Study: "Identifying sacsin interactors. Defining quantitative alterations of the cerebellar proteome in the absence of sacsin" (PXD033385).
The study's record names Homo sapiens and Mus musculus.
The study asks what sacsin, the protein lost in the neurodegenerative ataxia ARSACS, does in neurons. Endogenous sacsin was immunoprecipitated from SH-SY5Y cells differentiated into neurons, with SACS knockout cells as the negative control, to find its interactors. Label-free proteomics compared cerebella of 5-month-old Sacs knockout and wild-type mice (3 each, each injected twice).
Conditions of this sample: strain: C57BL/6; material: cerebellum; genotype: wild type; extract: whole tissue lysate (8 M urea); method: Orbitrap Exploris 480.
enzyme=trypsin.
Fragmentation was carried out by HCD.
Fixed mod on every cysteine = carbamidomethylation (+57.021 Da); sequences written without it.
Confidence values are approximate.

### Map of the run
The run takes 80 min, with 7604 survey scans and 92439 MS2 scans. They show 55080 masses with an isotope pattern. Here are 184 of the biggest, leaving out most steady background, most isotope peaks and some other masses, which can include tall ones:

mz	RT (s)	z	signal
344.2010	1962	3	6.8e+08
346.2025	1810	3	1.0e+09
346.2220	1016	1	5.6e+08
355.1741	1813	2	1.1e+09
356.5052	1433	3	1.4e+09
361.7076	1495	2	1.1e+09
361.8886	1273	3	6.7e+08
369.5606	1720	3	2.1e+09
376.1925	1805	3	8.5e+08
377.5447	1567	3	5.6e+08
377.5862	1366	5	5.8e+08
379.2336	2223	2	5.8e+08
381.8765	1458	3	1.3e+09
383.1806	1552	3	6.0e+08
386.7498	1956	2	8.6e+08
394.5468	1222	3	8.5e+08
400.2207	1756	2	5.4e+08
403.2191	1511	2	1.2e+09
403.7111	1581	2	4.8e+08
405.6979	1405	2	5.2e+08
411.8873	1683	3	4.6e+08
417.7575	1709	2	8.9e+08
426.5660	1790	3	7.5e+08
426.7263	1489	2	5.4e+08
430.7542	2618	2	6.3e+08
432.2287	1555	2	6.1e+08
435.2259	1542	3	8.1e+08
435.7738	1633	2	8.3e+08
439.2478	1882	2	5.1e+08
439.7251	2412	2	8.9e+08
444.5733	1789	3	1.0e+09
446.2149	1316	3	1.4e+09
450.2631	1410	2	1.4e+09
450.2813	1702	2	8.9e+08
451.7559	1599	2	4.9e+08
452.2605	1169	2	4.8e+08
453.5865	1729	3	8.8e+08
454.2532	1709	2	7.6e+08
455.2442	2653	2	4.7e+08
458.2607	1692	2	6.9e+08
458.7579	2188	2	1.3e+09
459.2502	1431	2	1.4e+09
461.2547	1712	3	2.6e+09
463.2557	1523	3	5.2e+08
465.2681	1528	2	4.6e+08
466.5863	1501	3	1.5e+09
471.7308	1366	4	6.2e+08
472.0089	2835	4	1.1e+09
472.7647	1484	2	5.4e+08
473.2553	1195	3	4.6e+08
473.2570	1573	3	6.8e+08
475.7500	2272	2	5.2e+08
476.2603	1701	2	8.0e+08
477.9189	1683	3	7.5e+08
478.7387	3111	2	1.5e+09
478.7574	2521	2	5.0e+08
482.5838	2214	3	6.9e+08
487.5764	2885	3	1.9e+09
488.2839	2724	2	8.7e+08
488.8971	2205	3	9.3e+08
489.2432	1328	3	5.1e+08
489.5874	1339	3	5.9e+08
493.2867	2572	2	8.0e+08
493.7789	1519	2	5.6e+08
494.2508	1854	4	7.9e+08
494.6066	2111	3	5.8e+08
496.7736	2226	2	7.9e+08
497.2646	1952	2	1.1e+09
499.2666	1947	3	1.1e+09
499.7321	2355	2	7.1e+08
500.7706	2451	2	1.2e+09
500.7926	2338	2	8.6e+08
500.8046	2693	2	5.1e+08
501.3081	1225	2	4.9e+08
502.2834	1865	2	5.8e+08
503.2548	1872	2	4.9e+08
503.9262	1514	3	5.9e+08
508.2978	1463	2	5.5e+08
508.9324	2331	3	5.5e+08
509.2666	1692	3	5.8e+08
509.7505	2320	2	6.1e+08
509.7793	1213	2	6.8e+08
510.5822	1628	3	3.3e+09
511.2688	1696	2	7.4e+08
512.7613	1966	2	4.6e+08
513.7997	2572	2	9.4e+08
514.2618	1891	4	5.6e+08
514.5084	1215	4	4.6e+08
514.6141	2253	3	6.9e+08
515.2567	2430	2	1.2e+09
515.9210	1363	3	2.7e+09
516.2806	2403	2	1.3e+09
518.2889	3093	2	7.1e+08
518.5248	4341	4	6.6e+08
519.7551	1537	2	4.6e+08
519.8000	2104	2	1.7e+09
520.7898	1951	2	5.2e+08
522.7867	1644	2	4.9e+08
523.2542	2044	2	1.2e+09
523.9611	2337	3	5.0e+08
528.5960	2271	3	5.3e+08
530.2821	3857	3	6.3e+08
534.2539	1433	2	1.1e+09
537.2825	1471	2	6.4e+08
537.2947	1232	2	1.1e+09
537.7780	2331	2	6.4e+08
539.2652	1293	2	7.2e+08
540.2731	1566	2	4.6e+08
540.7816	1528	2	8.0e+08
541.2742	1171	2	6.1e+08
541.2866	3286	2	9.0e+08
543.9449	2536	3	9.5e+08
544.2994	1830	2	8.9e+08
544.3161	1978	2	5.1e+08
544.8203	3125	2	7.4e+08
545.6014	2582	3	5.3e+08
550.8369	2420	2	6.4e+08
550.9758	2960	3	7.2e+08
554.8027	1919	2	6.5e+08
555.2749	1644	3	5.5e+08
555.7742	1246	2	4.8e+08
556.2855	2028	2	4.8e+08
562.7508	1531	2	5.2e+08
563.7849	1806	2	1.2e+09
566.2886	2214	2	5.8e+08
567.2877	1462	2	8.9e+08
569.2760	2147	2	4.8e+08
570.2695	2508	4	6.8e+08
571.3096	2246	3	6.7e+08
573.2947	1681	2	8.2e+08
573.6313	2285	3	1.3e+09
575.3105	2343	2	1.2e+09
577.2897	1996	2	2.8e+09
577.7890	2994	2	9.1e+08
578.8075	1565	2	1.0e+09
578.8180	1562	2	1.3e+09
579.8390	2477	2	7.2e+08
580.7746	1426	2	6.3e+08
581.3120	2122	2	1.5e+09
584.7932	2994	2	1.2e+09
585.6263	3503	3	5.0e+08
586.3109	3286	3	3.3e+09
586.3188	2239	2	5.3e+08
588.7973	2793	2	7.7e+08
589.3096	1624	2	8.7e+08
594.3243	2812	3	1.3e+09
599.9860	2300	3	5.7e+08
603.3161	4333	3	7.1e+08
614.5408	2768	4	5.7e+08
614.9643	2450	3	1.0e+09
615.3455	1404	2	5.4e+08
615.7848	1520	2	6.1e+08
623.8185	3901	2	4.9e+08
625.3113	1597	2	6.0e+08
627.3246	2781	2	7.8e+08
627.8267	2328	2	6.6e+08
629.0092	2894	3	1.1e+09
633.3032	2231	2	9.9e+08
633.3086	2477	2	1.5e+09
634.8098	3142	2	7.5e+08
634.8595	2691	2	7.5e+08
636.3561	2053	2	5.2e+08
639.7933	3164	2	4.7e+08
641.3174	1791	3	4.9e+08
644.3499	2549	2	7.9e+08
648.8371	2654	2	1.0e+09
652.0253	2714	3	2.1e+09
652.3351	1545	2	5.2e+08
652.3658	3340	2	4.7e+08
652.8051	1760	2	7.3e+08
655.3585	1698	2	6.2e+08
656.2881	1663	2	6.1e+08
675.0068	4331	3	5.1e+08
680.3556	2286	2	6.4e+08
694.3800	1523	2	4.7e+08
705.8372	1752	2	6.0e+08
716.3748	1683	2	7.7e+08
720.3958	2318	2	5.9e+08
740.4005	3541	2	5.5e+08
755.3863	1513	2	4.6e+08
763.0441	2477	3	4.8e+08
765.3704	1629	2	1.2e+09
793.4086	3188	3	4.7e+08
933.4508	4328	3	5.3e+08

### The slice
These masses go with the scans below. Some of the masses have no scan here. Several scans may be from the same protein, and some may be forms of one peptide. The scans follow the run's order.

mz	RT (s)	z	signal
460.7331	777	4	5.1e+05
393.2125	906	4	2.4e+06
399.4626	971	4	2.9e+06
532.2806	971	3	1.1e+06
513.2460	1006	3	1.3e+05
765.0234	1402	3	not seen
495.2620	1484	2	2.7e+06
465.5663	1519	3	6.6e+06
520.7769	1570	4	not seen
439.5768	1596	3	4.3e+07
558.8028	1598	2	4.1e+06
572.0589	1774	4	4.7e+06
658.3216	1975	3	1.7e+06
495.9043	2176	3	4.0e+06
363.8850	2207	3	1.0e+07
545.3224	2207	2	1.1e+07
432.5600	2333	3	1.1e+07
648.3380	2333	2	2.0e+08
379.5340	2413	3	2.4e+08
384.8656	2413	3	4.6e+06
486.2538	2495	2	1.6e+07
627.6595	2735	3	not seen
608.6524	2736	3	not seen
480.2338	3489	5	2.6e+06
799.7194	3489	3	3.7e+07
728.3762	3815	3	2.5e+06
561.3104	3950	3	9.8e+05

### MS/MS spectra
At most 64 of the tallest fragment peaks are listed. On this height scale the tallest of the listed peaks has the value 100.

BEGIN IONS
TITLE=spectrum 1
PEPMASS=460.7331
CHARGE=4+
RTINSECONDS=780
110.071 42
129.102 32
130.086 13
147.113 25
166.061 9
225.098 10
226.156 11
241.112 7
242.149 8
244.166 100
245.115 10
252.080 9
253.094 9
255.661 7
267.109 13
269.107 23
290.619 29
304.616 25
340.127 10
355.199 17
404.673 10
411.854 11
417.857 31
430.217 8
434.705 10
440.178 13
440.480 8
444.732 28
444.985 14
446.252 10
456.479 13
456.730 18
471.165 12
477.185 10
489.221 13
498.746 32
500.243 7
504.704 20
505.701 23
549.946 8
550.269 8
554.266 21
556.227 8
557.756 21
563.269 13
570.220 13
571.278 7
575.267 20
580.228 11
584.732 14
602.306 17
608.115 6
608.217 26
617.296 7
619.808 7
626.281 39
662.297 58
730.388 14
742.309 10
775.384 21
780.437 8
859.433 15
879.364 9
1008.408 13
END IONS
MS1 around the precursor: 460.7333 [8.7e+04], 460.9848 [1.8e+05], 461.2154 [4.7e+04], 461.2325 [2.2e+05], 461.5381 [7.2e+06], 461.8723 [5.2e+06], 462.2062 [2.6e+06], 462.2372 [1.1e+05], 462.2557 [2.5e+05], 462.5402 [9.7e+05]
ID: QRGM[Oxidation]IIEHEGDRPASK
Est. probability: 99%
Explained peaks:
110.071	imm. H
129.102	y1-H2O
130.086	y1-NH3
147.113	y1
245.115	b4^2
430.217	y8^2
444.732	precursor-CH4SO^4
444.985	precursor-CH4SO^4 iso1
456.479	precursor-NH3^4
456.730	precursor-NH3^4 iso1
489.221	b4
498.746	y9^2
500.243	y13^3
554.266	y10-H2O^2
563.269	y10^2
575.267	b10-H2O^2
602.306	b5
619.808	y11^2
730.388	y7
780.437	b7-CH4SO
859.433	y8

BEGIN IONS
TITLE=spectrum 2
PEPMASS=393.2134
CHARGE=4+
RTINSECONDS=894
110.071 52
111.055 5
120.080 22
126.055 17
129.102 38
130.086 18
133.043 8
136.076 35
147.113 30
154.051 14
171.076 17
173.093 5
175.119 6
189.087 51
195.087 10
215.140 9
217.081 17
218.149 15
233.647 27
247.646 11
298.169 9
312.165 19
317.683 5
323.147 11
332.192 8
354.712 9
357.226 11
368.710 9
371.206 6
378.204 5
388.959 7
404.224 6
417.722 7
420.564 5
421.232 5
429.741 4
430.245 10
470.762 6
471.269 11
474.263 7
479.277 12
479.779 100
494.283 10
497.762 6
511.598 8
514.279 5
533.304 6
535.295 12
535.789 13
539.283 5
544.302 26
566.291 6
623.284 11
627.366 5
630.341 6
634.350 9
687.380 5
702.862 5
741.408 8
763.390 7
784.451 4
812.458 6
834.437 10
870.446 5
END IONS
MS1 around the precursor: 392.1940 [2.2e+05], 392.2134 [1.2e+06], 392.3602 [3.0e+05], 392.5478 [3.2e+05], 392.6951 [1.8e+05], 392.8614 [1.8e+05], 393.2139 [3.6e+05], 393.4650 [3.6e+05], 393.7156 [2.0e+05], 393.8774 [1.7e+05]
ID: RLSHELAETTREK
Est. probability: 99%
Explained peaks:
110.071	imm. H
129.102	y1-H2O
130.086	y1-NH3
147.113	y1
247.646	b4^2
312.165	b5^2
317.683	y5^2
357.226	b3
368.710	b6^2
388.959	precursor-NH3^4
404.224	b7^2
417.722	y7^2
474.263	y8^2
494.283	b4
533.304	y4
634.350	y5
763.390	y6
834.437	y7

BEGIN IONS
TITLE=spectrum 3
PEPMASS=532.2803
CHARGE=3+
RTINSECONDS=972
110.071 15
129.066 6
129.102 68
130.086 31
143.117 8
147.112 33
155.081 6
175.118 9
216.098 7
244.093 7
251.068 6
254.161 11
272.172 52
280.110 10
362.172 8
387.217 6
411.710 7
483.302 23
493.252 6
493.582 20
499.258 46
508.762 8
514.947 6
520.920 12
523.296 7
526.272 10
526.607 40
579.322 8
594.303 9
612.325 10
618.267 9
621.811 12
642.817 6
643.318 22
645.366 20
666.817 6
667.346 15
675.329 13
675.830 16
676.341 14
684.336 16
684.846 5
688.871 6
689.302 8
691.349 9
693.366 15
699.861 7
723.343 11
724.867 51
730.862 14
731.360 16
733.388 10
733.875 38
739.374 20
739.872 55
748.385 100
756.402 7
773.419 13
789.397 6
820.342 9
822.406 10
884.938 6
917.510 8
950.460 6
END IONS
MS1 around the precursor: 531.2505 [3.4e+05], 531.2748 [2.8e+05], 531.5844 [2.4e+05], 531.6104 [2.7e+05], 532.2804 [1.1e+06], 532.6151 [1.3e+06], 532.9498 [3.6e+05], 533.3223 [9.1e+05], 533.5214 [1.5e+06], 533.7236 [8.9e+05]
ID: VPRPENEQLRNDK
Est. probability: 99%
Explained peaks:
129.102	y1-H2O
130.086	y1-NH3
147.112	y1
216.098	internal EN-CO
244.093	internal EN
254.161	internal PR
387.217	y6^2
411.710	b7^2
499.258	y12^3
508.762	y8^2
526.272	precursor-H2O^3
526.607	precursor-NH3^3
579.322	b5
621.811	y10^2
645.366	y5
667.346	b11^2
676.341	b6-NH3
691.349	y11-NH3^2
693.366	b6
699.861	y11^2
723.343	internal PRPENE
724.867	b12^2
739.374	y12-H2O^2
739.872	y12-NH3^2
748.385	y12^2
756.402	y6-NH3
773.419	y6
822.406	b7
950.460	b8

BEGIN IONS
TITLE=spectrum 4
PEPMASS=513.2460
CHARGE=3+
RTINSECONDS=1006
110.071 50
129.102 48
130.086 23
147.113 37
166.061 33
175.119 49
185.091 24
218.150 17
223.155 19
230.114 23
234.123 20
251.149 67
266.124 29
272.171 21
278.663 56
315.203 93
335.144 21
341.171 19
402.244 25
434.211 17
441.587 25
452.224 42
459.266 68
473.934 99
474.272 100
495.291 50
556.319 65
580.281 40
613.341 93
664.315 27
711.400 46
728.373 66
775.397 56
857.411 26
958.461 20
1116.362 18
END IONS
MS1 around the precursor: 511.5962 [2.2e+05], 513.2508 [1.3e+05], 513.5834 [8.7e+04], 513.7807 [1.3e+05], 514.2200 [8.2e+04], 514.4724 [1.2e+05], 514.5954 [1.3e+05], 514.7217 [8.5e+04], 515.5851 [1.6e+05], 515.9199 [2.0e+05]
ID: HQSVQTEDGPGGVAR
Est. probability: 90%
Explained peaks:
110.071	imm. H
175.119	y1
230.114	internal QT
266.124	b2
278.663	y6^2
335.144	b3-H2O
341.171	b6^2
402.244	y4
434.211	b4-H2O
452.224	b4
459.266	y5
556.319	y6
580.281	b5
613.341	y7
728.373	y8
857.411	y9
958.461	y10

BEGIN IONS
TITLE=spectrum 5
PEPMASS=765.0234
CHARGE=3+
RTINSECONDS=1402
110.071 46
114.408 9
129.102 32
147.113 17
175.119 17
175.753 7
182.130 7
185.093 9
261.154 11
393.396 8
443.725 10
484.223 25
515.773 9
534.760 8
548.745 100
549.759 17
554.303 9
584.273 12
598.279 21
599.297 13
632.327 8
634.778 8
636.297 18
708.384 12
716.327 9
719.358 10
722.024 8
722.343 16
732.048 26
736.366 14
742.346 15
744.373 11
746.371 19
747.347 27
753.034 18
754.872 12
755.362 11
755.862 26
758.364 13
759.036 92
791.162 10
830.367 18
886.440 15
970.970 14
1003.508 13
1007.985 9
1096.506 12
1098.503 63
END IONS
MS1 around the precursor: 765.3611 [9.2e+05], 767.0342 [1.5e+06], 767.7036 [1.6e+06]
ID: RFFESYHEVPDGTQCHRK
Est. probability: 90%
Explained peaks:
110.071	imm. H
129.102	y1-H2O
147.113	y1
443.725	y7^2
484.223	b7^2
548.745	b8^2
549.759	y9^2
598.279	b9^2
599.297	y10^2
830.367	b6
886.440	y7
1096.506	b8
1098.503	y9

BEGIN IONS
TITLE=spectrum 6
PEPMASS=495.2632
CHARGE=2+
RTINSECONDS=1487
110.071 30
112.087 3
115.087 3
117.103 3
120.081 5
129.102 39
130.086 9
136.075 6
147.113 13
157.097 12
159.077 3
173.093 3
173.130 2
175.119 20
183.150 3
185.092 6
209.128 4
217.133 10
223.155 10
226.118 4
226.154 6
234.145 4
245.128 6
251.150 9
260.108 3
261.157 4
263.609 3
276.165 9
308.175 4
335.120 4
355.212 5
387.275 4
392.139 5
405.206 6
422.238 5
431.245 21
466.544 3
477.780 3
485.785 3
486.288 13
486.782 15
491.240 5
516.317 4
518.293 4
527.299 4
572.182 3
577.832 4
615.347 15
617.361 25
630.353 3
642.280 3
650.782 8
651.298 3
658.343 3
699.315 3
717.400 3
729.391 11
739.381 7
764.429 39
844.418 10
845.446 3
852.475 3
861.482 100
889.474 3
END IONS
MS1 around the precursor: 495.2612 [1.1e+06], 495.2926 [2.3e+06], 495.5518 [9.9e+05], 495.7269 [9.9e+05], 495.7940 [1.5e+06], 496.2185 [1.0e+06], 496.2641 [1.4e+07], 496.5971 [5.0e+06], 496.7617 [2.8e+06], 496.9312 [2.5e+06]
ID: HLYLMANK
Est. probability: 99%
Explained peaks:
110.071	imm. H
129.102	y1-H2O
130.086	y1-NH3
136.075	imm. Y
147.113	y1
223.155	a2
251.150	b2
261.157	y2
527.299	b4
658.343	b5
739.381	y6
852.475	y7

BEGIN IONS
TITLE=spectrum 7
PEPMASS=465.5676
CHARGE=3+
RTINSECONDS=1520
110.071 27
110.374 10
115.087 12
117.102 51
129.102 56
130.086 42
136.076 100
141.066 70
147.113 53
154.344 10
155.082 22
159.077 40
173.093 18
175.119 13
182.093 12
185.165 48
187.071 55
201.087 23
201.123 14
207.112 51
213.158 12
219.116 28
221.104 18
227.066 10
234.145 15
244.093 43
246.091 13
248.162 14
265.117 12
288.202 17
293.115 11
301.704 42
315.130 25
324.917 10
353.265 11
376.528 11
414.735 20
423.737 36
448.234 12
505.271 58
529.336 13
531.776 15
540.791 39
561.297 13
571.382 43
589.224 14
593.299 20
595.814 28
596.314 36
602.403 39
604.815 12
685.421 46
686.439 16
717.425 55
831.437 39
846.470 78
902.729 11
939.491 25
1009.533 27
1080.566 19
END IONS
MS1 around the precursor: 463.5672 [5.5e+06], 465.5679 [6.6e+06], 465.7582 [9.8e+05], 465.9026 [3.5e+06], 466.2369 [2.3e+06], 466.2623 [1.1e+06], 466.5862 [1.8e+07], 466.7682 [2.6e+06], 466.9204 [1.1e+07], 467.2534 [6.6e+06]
ID: ADQAYEDIRVSK
Est. probability: 99%
Explained peaks:
129.102	y1-H2O
130.086	y1-NH3
136.076	imm. Y
147.113	y1
159.077	a2
187.071	b2
234.145	y2
244.093	internal DQ
265.117	internal YE-CO
293.115	internal YE
301.704	y5^2
315.130	b3
414.735	y7-H2O^2
423.737	y7^2
505.271	y8^2
531.776	y9-H2O^2
540.791	y9^2
595.814	y10-H2O^2
596.314	y10-NH3^2
602.403	y5
604.815	y10^2
717.425	y6
846.470	y7
1009.533	y8
1080.566	y9

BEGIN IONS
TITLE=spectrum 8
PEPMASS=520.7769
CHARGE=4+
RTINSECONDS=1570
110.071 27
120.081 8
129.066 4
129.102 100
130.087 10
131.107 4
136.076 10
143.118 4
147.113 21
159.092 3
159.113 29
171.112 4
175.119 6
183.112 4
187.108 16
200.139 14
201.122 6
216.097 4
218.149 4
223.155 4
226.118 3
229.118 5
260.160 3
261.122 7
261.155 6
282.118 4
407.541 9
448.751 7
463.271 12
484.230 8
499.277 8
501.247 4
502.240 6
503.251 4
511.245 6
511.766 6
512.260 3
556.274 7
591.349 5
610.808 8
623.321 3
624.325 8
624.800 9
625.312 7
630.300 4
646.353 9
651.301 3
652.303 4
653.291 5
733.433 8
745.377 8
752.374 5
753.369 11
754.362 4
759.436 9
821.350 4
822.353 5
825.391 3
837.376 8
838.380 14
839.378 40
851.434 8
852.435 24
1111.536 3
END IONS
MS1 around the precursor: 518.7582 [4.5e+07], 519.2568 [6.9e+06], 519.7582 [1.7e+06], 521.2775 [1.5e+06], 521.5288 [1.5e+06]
ID: HIYREHFQHVAAPYIAK
Est. probability: 90%
Explained peaks:
110.071	imm. H
120.081	imm. F
129.102	y1-H2O
130.087	y1-NH3
136.076	imm. Y
147.113	y1
200.139	y2-H2O
201.122	y2-NH3
218.149	y2
223.155	a2
512.260	internal FQHV
556.274	b8^2
591.349	y5
624.800	b9^2
733.433	y7
745.377	b12^2
1111.536	b8

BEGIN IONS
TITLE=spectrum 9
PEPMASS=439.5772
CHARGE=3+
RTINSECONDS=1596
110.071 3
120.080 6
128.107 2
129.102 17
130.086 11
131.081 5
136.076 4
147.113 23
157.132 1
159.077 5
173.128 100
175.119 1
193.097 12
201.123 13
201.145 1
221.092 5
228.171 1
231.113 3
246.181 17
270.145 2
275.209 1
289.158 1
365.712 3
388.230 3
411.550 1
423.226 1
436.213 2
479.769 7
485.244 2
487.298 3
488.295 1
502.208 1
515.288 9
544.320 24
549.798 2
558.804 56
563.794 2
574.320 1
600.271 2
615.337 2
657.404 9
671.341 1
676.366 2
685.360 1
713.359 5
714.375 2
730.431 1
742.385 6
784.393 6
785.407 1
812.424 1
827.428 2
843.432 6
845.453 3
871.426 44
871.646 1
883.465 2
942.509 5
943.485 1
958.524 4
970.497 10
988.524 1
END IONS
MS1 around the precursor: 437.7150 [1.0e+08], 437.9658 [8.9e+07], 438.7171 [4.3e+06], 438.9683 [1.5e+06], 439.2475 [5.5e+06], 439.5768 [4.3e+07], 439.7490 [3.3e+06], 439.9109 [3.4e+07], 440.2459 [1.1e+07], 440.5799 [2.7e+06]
ID: SLSAIDRAGAEVK
Est. probability: 99%
Explained peaks:
129.102	y1-H2O
130.086	y1-NH3
131.081	internal SA-CO
147.113	y1
159.077	internal SA
173.128	a2
201.123	b2
228.171	y2-H2O
246.181	y2
270.145	b3-H2O
365.712	y7^2
423.226	y8^2
479.769	y9^2
515.288	y10^2
549.798	y11-H2O^2
558.804	y11^2
574.320	y6
615.337	y12^2
730.431	y7
827.428	y8-H2O
845.453	y8
942.509	b10
958.524	y9

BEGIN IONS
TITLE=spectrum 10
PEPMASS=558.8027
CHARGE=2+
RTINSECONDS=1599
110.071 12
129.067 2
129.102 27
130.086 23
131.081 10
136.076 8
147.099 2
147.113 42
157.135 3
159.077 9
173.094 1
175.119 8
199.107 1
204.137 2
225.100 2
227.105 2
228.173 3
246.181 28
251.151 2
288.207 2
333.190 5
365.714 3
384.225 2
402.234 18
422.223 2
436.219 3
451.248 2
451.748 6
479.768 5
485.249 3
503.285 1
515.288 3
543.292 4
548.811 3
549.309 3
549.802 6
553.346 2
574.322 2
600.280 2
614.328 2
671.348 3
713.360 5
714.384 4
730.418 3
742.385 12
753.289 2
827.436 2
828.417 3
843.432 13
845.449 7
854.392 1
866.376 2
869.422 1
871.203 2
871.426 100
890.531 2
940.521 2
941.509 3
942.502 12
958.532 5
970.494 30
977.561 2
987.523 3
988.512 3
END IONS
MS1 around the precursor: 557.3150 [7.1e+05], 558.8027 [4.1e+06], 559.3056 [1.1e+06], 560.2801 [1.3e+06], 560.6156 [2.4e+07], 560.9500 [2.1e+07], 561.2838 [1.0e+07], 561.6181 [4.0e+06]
Compared with scan 9, this peptide measures about 200.12 Da lighter. Recurring here: scan 9's y2, y6, y7, y7^2, y8, y9, y9^2 and y10^2. Shifted by that mass: that scan's b10 to 742.385 (b8 here).
ID: SAIDRAGAEVK
Est. probability: 99%
Explained peaks:
129.067	internal AG
129.102	y1-H2O
130.086	y1-NH3
131.081	a2
147.113	y1
159.077	b2
228.173	y2-H2O
246.181	y2
365.714	y7^2
436.219	b9^2
479.768	y9^2
503.285	y5
515.288	y10^2
543.292	b5
549.802	precursor-H2O^2
574.322	y6
614.328	b6
671.348	b7
730.418	y7
742.385	b8
827.436	y8-H2O
828.417	y8-NH3
843.432	a9
845.449	y8
854.392	b9-NH3
871.426	b9
940.521	y9-H2O
941.509	y9-NH3
942.502	a10
958.532	y9
970.494	b10

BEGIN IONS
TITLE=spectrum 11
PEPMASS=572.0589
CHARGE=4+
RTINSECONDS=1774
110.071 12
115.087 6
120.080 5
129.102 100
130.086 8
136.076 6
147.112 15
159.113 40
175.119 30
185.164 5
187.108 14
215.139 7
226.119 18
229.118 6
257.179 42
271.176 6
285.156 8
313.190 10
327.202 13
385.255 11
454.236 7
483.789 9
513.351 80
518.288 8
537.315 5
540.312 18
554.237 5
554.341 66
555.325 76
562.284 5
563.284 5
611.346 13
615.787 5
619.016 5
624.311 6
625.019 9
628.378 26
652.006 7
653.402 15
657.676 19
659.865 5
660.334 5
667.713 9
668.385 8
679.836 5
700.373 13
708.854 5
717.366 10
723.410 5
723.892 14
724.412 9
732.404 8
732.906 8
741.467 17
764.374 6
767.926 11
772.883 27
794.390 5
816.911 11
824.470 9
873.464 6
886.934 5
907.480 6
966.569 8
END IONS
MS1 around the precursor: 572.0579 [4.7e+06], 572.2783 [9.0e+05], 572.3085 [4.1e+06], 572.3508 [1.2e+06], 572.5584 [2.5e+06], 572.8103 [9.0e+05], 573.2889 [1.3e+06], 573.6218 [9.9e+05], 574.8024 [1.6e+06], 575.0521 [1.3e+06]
ID: SVKPQLAQGRSS[Phospho]PQLDPLRK
Est. probability: 70%
Not ruled out: SVKPQLAQGRS[Phospho]SPQLDPLRK (30%)
Positional isomers that this scan does not fully resolve.
Explained peaks under the best match:
129.102	y1-H2O
130.086	y1-NH3
147.112	y1
159.113	a2
187.108	b2
226.119	internal PQ
229.118	internal LD
257.179	y4^2
327.202	b6^2
483.789	y8^2
513.351	y4
540.312	b5
611.346	y5-NH3
628.378	y5
653.402	b6
657.676	y17^3
659.865	b13-H3PO4^2
660.334	b12^2
668.385	y12-H3PO4^2
700.373	y18^3
708.854	b13^2
717.366	y12^2
723.892	b14-H3PO4^2
732.404	y13-H3PO4^2
732.906	y13-H3PO4^2 iso1
741.467	y6
764.374	b14-NH3^2
767.926	y14-H3PO4^2
772.883	b14^2
816.911	y14^2
824.470	y15-H3PO4^2
873.464	y15^2
886.934	b16^2
966.569	y8

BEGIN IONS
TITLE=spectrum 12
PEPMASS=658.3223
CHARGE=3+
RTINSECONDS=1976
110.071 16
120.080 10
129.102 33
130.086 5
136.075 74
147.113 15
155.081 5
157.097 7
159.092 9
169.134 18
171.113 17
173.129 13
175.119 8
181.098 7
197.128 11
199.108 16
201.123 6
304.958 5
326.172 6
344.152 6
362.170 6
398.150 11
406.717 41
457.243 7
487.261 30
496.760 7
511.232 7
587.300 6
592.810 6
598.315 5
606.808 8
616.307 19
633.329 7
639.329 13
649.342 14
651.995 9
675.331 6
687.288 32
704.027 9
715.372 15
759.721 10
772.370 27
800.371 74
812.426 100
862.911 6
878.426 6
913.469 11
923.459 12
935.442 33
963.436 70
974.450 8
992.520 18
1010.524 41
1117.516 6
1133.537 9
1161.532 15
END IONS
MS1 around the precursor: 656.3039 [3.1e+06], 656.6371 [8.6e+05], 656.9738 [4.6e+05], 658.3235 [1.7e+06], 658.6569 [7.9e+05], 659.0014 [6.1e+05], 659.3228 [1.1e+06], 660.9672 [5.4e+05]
ID: DRPCSAIYPTPVEPSQR
Est. probability: 99%
Explained peaks:
136.075	imm. Y
169.134	internal PV-CO
171.113	internal PT-CO
175.119	y1
181.098	internal PT-H2O
197.128	internal PV
199.108	internal PT
326.172	internal PVE
344.152	b6^2
362.170	internal YPT
406.717	y7^2
457.243	y8^2
487.261	y4
496.760	y9-H2O^2
587.300	y10^2
616.307	y5
687.288	b6
715.372	y6
800.371	b7
812.426	y7
913.469	y8
935.442	a8
963.436	b8
992.520	y9-H2O
1010.524	y9
1133.537	a10
1161.532	b10

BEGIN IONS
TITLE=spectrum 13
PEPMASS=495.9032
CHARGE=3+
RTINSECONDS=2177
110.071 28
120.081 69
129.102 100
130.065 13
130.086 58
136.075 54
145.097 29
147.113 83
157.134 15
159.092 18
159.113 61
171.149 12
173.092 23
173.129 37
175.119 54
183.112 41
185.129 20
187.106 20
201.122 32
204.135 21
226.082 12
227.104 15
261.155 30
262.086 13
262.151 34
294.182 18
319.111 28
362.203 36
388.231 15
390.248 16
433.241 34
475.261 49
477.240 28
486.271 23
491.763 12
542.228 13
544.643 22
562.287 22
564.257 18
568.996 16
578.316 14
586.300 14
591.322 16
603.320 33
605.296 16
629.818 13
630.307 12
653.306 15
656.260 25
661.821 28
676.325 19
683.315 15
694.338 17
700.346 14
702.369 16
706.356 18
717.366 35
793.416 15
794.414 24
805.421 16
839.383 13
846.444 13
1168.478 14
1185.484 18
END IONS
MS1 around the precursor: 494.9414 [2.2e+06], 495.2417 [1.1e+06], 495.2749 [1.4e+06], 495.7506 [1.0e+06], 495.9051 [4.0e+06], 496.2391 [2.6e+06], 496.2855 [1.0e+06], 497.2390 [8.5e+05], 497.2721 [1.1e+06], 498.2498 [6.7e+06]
ID: PEWENLNQSNVR
Est. probability: 90%
Explained peaks:
159.092	imm. W
175.119	y1
227.104	b2
388.231	y3
475.261	y4
542.228	b4
586.300	y5-NH3
603.320	y5
630.307	y10^2
656.260	b5
700.346	y6-NH3
717.366	y6

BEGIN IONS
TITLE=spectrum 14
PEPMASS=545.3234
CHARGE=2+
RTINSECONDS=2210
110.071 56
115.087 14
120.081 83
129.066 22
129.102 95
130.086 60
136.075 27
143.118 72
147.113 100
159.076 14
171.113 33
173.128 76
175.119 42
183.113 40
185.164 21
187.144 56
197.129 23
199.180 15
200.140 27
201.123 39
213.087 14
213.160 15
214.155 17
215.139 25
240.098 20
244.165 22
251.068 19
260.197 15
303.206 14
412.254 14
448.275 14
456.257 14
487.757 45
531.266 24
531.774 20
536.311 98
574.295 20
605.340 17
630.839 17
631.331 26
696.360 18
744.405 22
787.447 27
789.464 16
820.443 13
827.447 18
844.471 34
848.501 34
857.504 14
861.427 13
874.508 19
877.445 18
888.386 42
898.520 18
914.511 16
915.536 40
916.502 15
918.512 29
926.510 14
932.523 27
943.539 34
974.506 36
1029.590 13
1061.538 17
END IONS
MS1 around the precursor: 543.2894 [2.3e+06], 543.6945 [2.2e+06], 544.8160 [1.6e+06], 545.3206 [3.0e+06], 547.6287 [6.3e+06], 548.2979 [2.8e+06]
ID: QLFRIEGVK
Est. probability: 95%
Explained peaks:
120.081	imm. F
129.102	y1-H2O
130.086	y1-NH3
147.113	y1
214.155	a2
303.206	y3
456.257	internal RIEG
787.447	b6
827.447	b7-NH3
844.471	b7
848.501	y7
926.510	b8-NH3
943.539	b8

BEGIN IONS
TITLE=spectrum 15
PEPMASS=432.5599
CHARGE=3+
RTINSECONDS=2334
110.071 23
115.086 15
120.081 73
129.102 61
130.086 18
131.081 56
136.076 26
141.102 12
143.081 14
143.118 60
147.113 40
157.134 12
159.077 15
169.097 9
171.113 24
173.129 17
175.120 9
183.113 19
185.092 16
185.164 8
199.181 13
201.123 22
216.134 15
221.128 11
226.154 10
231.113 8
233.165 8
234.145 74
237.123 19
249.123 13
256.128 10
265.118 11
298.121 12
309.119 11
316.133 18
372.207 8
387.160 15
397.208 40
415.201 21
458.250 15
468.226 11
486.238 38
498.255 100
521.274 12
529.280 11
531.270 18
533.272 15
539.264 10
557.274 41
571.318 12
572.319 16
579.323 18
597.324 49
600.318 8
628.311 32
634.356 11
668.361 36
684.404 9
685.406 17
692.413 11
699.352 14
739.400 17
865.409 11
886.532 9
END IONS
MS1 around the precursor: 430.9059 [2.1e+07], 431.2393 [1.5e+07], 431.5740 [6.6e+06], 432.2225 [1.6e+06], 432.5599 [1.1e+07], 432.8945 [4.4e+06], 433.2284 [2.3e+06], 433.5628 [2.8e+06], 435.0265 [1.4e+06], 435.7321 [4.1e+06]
ID: APSMVAAAVTYSK
Est. probability: 99%
Explained peaks:
115.086	internal AA-CO
129.102	y1-H2O
130.086	y1-NH3
136.076	imm. Y
141.102	a2
143.081	internal AA
143.118	internal VA-CO
147.113	y1
169.097	b2
171.113	internal VA
173.129	internal VT-CO
183.113	internal VT-H2O
185.092	internal PS
201.123	internal VT
216.134	y2-H2O
234.145	y2
237.123	internal TY-CO
256.128	b3
265.118	internal TY
298.121	internal PSM-H2O
316.133	internal PSM
397.208	y3
415.201	internal PSMV
468.226	b5-H2O
486.238	b5
498.255	y4
529.280	a6
539.264	b6-H2O
557.274	b6
597.324	y5
600.318	a7
628.311	b7
668.361	y6
699.352	b8
739.400	y7

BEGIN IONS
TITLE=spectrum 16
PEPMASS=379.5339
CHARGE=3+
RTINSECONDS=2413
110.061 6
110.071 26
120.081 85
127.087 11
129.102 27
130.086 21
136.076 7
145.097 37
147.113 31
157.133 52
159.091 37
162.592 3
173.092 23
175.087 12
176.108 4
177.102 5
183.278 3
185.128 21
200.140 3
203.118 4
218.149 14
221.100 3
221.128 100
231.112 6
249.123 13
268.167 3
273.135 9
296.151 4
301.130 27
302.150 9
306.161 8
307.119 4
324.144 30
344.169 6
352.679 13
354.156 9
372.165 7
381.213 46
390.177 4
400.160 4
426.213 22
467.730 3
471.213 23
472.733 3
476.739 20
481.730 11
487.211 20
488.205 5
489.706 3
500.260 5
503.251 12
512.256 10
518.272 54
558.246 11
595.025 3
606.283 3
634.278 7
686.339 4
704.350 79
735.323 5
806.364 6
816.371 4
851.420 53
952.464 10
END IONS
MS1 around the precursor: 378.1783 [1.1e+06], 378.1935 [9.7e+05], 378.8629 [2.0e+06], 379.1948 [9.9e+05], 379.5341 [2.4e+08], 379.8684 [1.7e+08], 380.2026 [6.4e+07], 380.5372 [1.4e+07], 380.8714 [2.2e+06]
ID: LATFWHYAK
Est. probability: 99%
Explained peaks:
110.071	imm. H
120.081	imm. F
129.102	y1-H2O
130.086	y1-NH3
136.076	imm. Y
145.097	internal AT-CO
147.113	y1
157.133	a2
159.091	imm. W
173.092	internal AT
185.128	b2
200.140	y2-H2O
218.149	y2
221.128	internal TF-CO
231.112	internal TF-H2O
249.123	internal TF
268.167	b3-H2O
273.135	internal HY-CO
296.151	internal WH-CO
301.130	internal HY
324.144	internal WH
344.169	y5-NH3^2
352.679	y5^2
372.165	internal HYA
381.213	y3
426.213	y6^2
467.730	y7-H2O^2
471.213	internal FWH
476.739	y7^2
487.211	internal WHY
500.260	y4-H2O
503.251	y8-H2O^2
512.256	y8^2
518.272	y4
558.246	internal WHYA
634.278	internal FWHY
704.350	y5
851.420	y6
952.464	y7

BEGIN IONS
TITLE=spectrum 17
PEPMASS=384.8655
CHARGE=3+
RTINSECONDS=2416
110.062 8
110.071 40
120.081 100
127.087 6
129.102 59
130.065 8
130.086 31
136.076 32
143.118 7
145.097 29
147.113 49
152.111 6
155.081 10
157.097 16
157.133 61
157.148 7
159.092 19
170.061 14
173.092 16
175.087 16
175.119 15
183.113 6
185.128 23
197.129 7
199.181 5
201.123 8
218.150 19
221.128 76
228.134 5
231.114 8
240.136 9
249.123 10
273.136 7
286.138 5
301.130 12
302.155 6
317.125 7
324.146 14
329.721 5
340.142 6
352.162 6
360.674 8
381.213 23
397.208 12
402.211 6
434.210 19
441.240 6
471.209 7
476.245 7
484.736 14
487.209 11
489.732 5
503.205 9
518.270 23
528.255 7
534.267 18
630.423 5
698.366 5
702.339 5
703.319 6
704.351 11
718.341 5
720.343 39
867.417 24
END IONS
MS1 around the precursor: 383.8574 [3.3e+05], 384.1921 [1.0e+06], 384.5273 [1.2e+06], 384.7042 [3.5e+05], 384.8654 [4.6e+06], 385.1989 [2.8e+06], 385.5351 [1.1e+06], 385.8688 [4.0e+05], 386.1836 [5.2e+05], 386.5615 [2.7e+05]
Compared with scan 16, this peptide measures about 15.99 Da heavier. Shared peaks include that scan's b2, y1, y2, y3 and y4. Shifted by that mass, divided by the ion's charge: scan 16's y5 to 720.343, y5^2 to 360.674, y6 to 867.417, y6^2 to 434.210, y7^2 to 484.736.
ID: LATFW[Oxidation]HYAK
Est. probability: 55%
Not ruled out: LATFWH[Oxidation]YAK (20%)
Positional isomers that this scan does not fully resolve.
Explained peaks under the best match:
110.071	imm. H
120.081	imm. F
129.102	y1-H2O
130.086	y1-NH3
136.076	imm. Y
145.097	internal AT-CO
147.113	y1
155.081	internal AT-H2O
157.133	a2
159.092	imm. W
173.092	internal AT
185.128	b2
201.123	y2-NH3
218.150	y2
221.128	internal TF-CO
231.114	internal TF-H2O
249.123	internal TF
273.136	internal HY-CO
301.130	internal HY
340.142	internal W[Oxidation]H
352.162	y5-NH3^2
360.674	y5^2
381.213	y3
434.210	y6^2
484.736	y7^2
487.209	internal FW[Oxidation]H
503.205	internal W[Oxidation]HY
518.270	y4
703.319	y5-NH3
720.343	y5
867.417	y6

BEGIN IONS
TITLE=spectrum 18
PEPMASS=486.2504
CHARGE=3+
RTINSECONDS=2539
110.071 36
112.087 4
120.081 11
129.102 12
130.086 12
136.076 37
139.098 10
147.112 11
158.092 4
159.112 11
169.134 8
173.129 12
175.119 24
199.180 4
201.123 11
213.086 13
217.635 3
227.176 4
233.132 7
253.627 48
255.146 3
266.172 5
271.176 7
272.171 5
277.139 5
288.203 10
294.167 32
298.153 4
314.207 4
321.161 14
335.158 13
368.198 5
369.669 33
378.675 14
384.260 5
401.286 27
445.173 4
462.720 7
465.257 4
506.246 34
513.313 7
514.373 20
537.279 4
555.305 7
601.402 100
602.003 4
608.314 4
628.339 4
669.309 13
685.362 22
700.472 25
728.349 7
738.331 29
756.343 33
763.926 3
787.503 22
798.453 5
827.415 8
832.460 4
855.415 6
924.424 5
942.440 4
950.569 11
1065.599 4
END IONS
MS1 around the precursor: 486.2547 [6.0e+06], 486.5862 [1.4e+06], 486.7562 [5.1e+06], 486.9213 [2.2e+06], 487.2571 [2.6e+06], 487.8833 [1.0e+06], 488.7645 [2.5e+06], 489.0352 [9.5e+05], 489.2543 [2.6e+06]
ID: M[Oxidation]LFNHIGDGALPR
Est. probability: 90%
Explained peaks:
110.071	imm. H
112.087	imm. R-NH3
120.081	imm. F
158.092	y1-NH3
175.119	y1
233.132	a2
255.146	y2-NH3
272.171	y2
513.313	y5
628.339	y6
685.362	y7
798.453	y8
Looks chimeric with: RHPDYSVSLLLR (3+), giving y2 288.203, b2 294.167, y3 401.286, b4 506.246, y4 514.373, y5 601.402, b5 669.309, y6 700.472, b6 756.343, y7 787.503, b7 855.415, b8 942.440, y8 950.569, y9 1065.599

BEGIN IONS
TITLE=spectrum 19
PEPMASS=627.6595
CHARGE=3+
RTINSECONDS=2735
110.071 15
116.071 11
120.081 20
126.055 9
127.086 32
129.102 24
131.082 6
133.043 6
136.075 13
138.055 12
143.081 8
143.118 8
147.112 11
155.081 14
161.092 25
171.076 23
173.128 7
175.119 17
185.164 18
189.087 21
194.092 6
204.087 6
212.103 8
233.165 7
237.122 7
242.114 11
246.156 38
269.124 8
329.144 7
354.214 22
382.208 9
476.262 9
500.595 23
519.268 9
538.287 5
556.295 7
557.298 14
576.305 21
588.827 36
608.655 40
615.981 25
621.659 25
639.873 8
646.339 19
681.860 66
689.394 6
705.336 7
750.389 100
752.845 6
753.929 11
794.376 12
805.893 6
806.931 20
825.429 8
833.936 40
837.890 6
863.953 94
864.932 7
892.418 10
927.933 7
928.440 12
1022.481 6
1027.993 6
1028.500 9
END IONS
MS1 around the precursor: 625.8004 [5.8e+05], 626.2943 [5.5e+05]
ID: GPGGLHADLLRGDSFVGGR
Est. probability: 99%
Explained peaks:
110.071	imm. H
120.081	imm. F
127.086	a2
155.081	b2
175.119	y1
194.092	b3-H2O
212.103	b3
269.124	b4
354.214	a5
382.208	b5
519.268	b6
557.298	y16^3
576.305	y17^3
588.827	y11^2
608.655	y18^3
621.659	precursor-H2O^3
646.339	y12^2
681.860	y13^2
705.336	b8
750.389	y14^2
794.376	y8
806.931	y15^2
825.429	b17^2
863.953	y17^2

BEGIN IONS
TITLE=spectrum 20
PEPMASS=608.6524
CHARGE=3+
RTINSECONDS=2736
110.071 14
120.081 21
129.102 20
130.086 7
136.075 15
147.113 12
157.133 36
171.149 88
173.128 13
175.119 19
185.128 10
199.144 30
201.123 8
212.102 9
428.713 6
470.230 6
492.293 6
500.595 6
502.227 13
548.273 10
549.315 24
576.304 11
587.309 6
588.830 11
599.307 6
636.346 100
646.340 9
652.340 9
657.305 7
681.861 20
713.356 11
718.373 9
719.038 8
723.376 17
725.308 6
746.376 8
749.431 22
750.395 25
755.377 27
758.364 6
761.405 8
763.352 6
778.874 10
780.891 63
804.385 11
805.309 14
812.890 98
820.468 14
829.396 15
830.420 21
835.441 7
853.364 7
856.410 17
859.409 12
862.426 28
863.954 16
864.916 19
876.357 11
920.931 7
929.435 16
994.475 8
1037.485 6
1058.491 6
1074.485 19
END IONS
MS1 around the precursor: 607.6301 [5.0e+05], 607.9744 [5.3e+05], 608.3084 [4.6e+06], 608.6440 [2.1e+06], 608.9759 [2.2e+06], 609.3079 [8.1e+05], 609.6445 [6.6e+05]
Against scan 19, this peptide measures about 57.02 Da lighter. Recurring here: scan 19's y1, y11^2, y12^2, y13^2, y14^2, y17^2 and y17^3. Shifted by that mass: scan 19's b4 to 212.102 (b3 here).
ID: PGGLHADLLRGDSFVGGR
Est. probability: 90%
Explained peaks:
110.071	imm. H
120.081	imm. F
175.119	y1
212.102	b3
576.304	y17^3
588.830	y11^2
646.340	y12^2
681.861	y13^2
750.395	y14^2
761.405	b8
835.441	y16^2
863.954	y17^2

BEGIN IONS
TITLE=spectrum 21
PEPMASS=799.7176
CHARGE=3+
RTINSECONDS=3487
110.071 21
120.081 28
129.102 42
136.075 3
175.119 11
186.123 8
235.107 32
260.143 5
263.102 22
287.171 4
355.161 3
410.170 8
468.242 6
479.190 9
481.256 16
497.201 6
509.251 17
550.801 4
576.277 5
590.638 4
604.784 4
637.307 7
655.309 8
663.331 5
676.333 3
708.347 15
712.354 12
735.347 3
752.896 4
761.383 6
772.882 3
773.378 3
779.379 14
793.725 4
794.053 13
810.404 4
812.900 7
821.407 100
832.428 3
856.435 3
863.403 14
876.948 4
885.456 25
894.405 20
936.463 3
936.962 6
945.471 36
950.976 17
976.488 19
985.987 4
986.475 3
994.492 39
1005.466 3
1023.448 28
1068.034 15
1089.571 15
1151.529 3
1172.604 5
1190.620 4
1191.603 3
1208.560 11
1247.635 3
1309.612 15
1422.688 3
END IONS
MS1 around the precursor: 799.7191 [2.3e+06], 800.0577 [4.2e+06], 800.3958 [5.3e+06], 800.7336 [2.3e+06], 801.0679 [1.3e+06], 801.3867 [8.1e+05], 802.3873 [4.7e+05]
ID: DFFSMKPEWENLNQSNVRR
Est. probability: 99%
Explained peaks:
120.081	imm. F
175.119	y1
235.107	a2
260.143	internal MK
263.102	b2
410.170	b3
479.190	b4-H2O
497.201	b4
550.801	y9^2
663.331	y16^3
712.354	y17^3
772.882	y12^2
773.378	y12^2 iso1
812.900	y13-NH3^2
821.407	y13^2
856.435	y7-NH3
876.948	y14-NH3^2
885.456	y14^2
950.976	y15^2
985.987	y16-NH3^2
994.492	y16^2
1068.034	y17^2

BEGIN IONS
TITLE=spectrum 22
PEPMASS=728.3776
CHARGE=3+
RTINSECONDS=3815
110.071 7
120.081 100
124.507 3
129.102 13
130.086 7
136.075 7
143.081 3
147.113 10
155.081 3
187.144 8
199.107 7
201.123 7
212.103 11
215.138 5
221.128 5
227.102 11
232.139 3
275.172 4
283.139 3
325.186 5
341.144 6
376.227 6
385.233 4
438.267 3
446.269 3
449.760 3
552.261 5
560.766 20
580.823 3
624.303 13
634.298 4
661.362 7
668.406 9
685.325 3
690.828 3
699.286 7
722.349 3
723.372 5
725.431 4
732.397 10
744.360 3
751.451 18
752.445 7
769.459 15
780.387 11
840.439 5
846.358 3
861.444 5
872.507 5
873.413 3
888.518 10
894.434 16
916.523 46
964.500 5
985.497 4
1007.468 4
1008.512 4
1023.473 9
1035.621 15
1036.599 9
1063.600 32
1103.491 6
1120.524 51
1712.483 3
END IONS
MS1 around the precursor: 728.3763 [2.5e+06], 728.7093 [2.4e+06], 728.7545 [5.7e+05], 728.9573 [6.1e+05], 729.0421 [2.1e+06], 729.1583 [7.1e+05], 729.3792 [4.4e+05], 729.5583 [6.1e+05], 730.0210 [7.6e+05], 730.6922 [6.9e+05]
ID: ERIAVVTFFPENGVSDFQK
Est. probability: 99%
Explained peaks:
120.081	imm. F
129.102	y1-H2O
130.086	y1-NH3
147.113	y1
199.107	internal PE-CO
201.123	internal VT
227.102	internal PE
275.172	y2
341.144	internal PEN
376.227	b7-H2O^2
385.233	b7^2
449.760	b8-H2O^2
552.261	y10-NH3^2
560.766	y10^2
580.823	b10^2
624.303	y5
634.298	y11^2
668.406	b6
723.372	y6
751.451	b7-H2O
769.459	b7
780.387	y7
894.434	y8
916.523	b8
1023.473	y9
1063.600	b9
1103.491	y10-NH3
1120.524	y10

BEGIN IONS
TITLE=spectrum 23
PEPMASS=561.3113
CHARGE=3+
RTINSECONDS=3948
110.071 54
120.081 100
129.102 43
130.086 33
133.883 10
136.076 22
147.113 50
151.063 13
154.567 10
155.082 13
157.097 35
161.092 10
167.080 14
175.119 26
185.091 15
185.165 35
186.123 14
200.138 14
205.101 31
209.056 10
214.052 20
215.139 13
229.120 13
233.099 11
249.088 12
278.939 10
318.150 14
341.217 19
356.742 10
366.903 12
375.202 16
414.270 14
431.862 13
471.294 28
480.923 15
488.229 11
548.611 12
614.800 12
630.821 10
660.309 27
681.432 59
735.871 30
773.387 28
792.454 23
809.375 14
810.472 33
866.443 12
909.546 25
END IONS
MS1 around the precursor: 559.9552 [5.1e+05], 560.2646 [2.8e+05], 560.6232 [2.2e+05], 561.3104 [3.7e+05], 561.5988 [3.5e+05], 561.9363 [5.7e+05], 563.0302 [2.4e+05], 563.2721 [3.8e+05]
ID: M[Oxidation]GLVDQLVEPLGPGIK
Est. probability: 70%
Not ruled out: M[Oxidation]GLVDQLVEPLGPGLK (30%)
Mass alone cannot separate the I and L versions.
Explained peaks under the best match:
129.102	y1-H2O
130.086	y1-NH3
147.113	y1
318.150	b3
341.217	y7^2
414.270	y4
471.294	y5
660.309	b6
681.432	y7
773.387	b7
792.454	y8-H2O
810.472	y8
909.546	y9

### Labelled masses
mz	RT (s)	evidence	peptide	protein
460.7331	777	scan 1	QRGM[Oxidation]IIEHEGDRPASK	Slc8a1
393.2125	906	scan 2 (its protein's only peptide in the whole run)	RLSHELAETTREK	Bicd2 (rests on one peptide)
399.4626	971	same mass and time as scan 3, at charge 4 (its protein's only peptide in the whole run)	VPRPENEQLRNDK	Lsm14a (rests on one peptide)
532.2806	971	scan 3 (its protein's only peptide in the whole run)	VPRPENEQLRNDK	Lsm14a (rests on one peptide)
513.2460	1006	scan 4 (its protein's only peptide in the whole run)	HQSVQTEDGPGGVAR	Mast1 (rests on one peptide)
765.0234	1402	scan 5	RFFESYHEVPDGTQCHRK	Ndufa11
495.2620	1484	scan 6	HLYLMANK	Thnsl1
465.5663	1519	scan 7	ADQAYEDIRVSK	Coro6
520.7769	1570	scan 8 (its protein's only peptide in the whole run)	HIYREHFQHVAAPYIAK	Adnp (rests on one peptide)
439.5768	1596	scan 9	SLSAIDRAGAEVK	Aifm1
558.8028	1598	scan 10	SAIDRAGAEVK	Aifm1
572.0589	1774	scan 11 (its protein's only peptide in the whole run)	SVKPQLAQGRSS[Phospho]PQLDPLRK (site uncertain)	Lsm14a (rests on one peptide)
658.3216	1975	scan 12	DRPCSAIYPTPVEPSQR	Dock4
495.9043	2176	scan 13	PEWENLNQSNVR	Slc12a5
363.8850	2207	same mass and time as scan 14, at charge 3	QLFRIEGVK	Nfu1
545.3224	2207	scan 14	QLFRIEGVK	Nfu1
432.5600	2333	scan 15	APSMVAAAVTYSK	Atp5mg
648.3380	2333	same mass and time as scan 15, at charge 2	APSMVAAAVTYSK	Atp5mg
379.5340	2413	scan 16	LATFWHYAK	Atp5mg
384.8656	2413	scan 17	LATFW[Oxidation]HYAK (uncertain)	Atp5mg, if the peptide is right
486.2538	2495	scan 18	M[Oxidation]LFNHIGDGALPR	Dock4
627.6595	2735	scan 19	GPGGLHADLLRGDSFVGGR	Aldh5a1
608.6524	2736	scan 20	PGGLHADLLRGDSFVGGR	Aldh5a1
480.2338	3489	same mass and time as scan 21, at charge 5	DFFSMKPEWENLNQSNVRR	Slc12a5
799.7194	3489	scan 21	DFFSMKPEWENLNQSNVRR	Slc12a5
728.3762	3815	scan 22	ERIAVVTFFPENGVSDFQK	Thnsl1
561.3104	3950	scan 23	M[Oxidation]GLVDQLVEPLGPGIK (I or L uncertain)	Hadha

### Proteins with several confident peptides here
- Scans 3 and 11: 2 peptides of Protein LSM14 homolog A (Lsm14a, Q8K2F8). These scans cover residues 172-191 and 244-256 of its 462 residues.
- Scans 6 and 22: 2 peptides of Threonine synthase-like 1 (Thnsl1, Q8BH55). These scans cover residues 399-417 and 575-582 of its 747 residues.
- Scans 9 and 10: 2 peptides of Apoptosis-inducing factor 1, mitochondrial (Aifm1, Q9Z0X1). These scans cover residues 265-277 of its 612 residues.
- Scans 12 and 18: 2 peptides of Dedicator of cytokinesis protein 4 (Dock4, P59764). These scans cover residues 1729-1758 of its 1978 residues.
- Scans 13 and 21: 2 peptides of Solute carrier family 12 member 5 (Slc12a5, Q91V14). These scans cover residues 1053-1071 of its 1138 residues.
- Scans 15 and 16: 2 peptides of ATP synthase F(0) complex subunit g, mitochondrial (Atp5mg, Q9CPQ8). These scans cover residues 12-24 and 27-35 of its 103 residues. Scan 17 may belong here too.
- Scans 19 and 20: 2 peptides of Succinate-semialdehyde dehydrogenase, mitochondrial (Aldh5a1, Q8BWF0). These scans cover residues 38-56 of its 523 residues.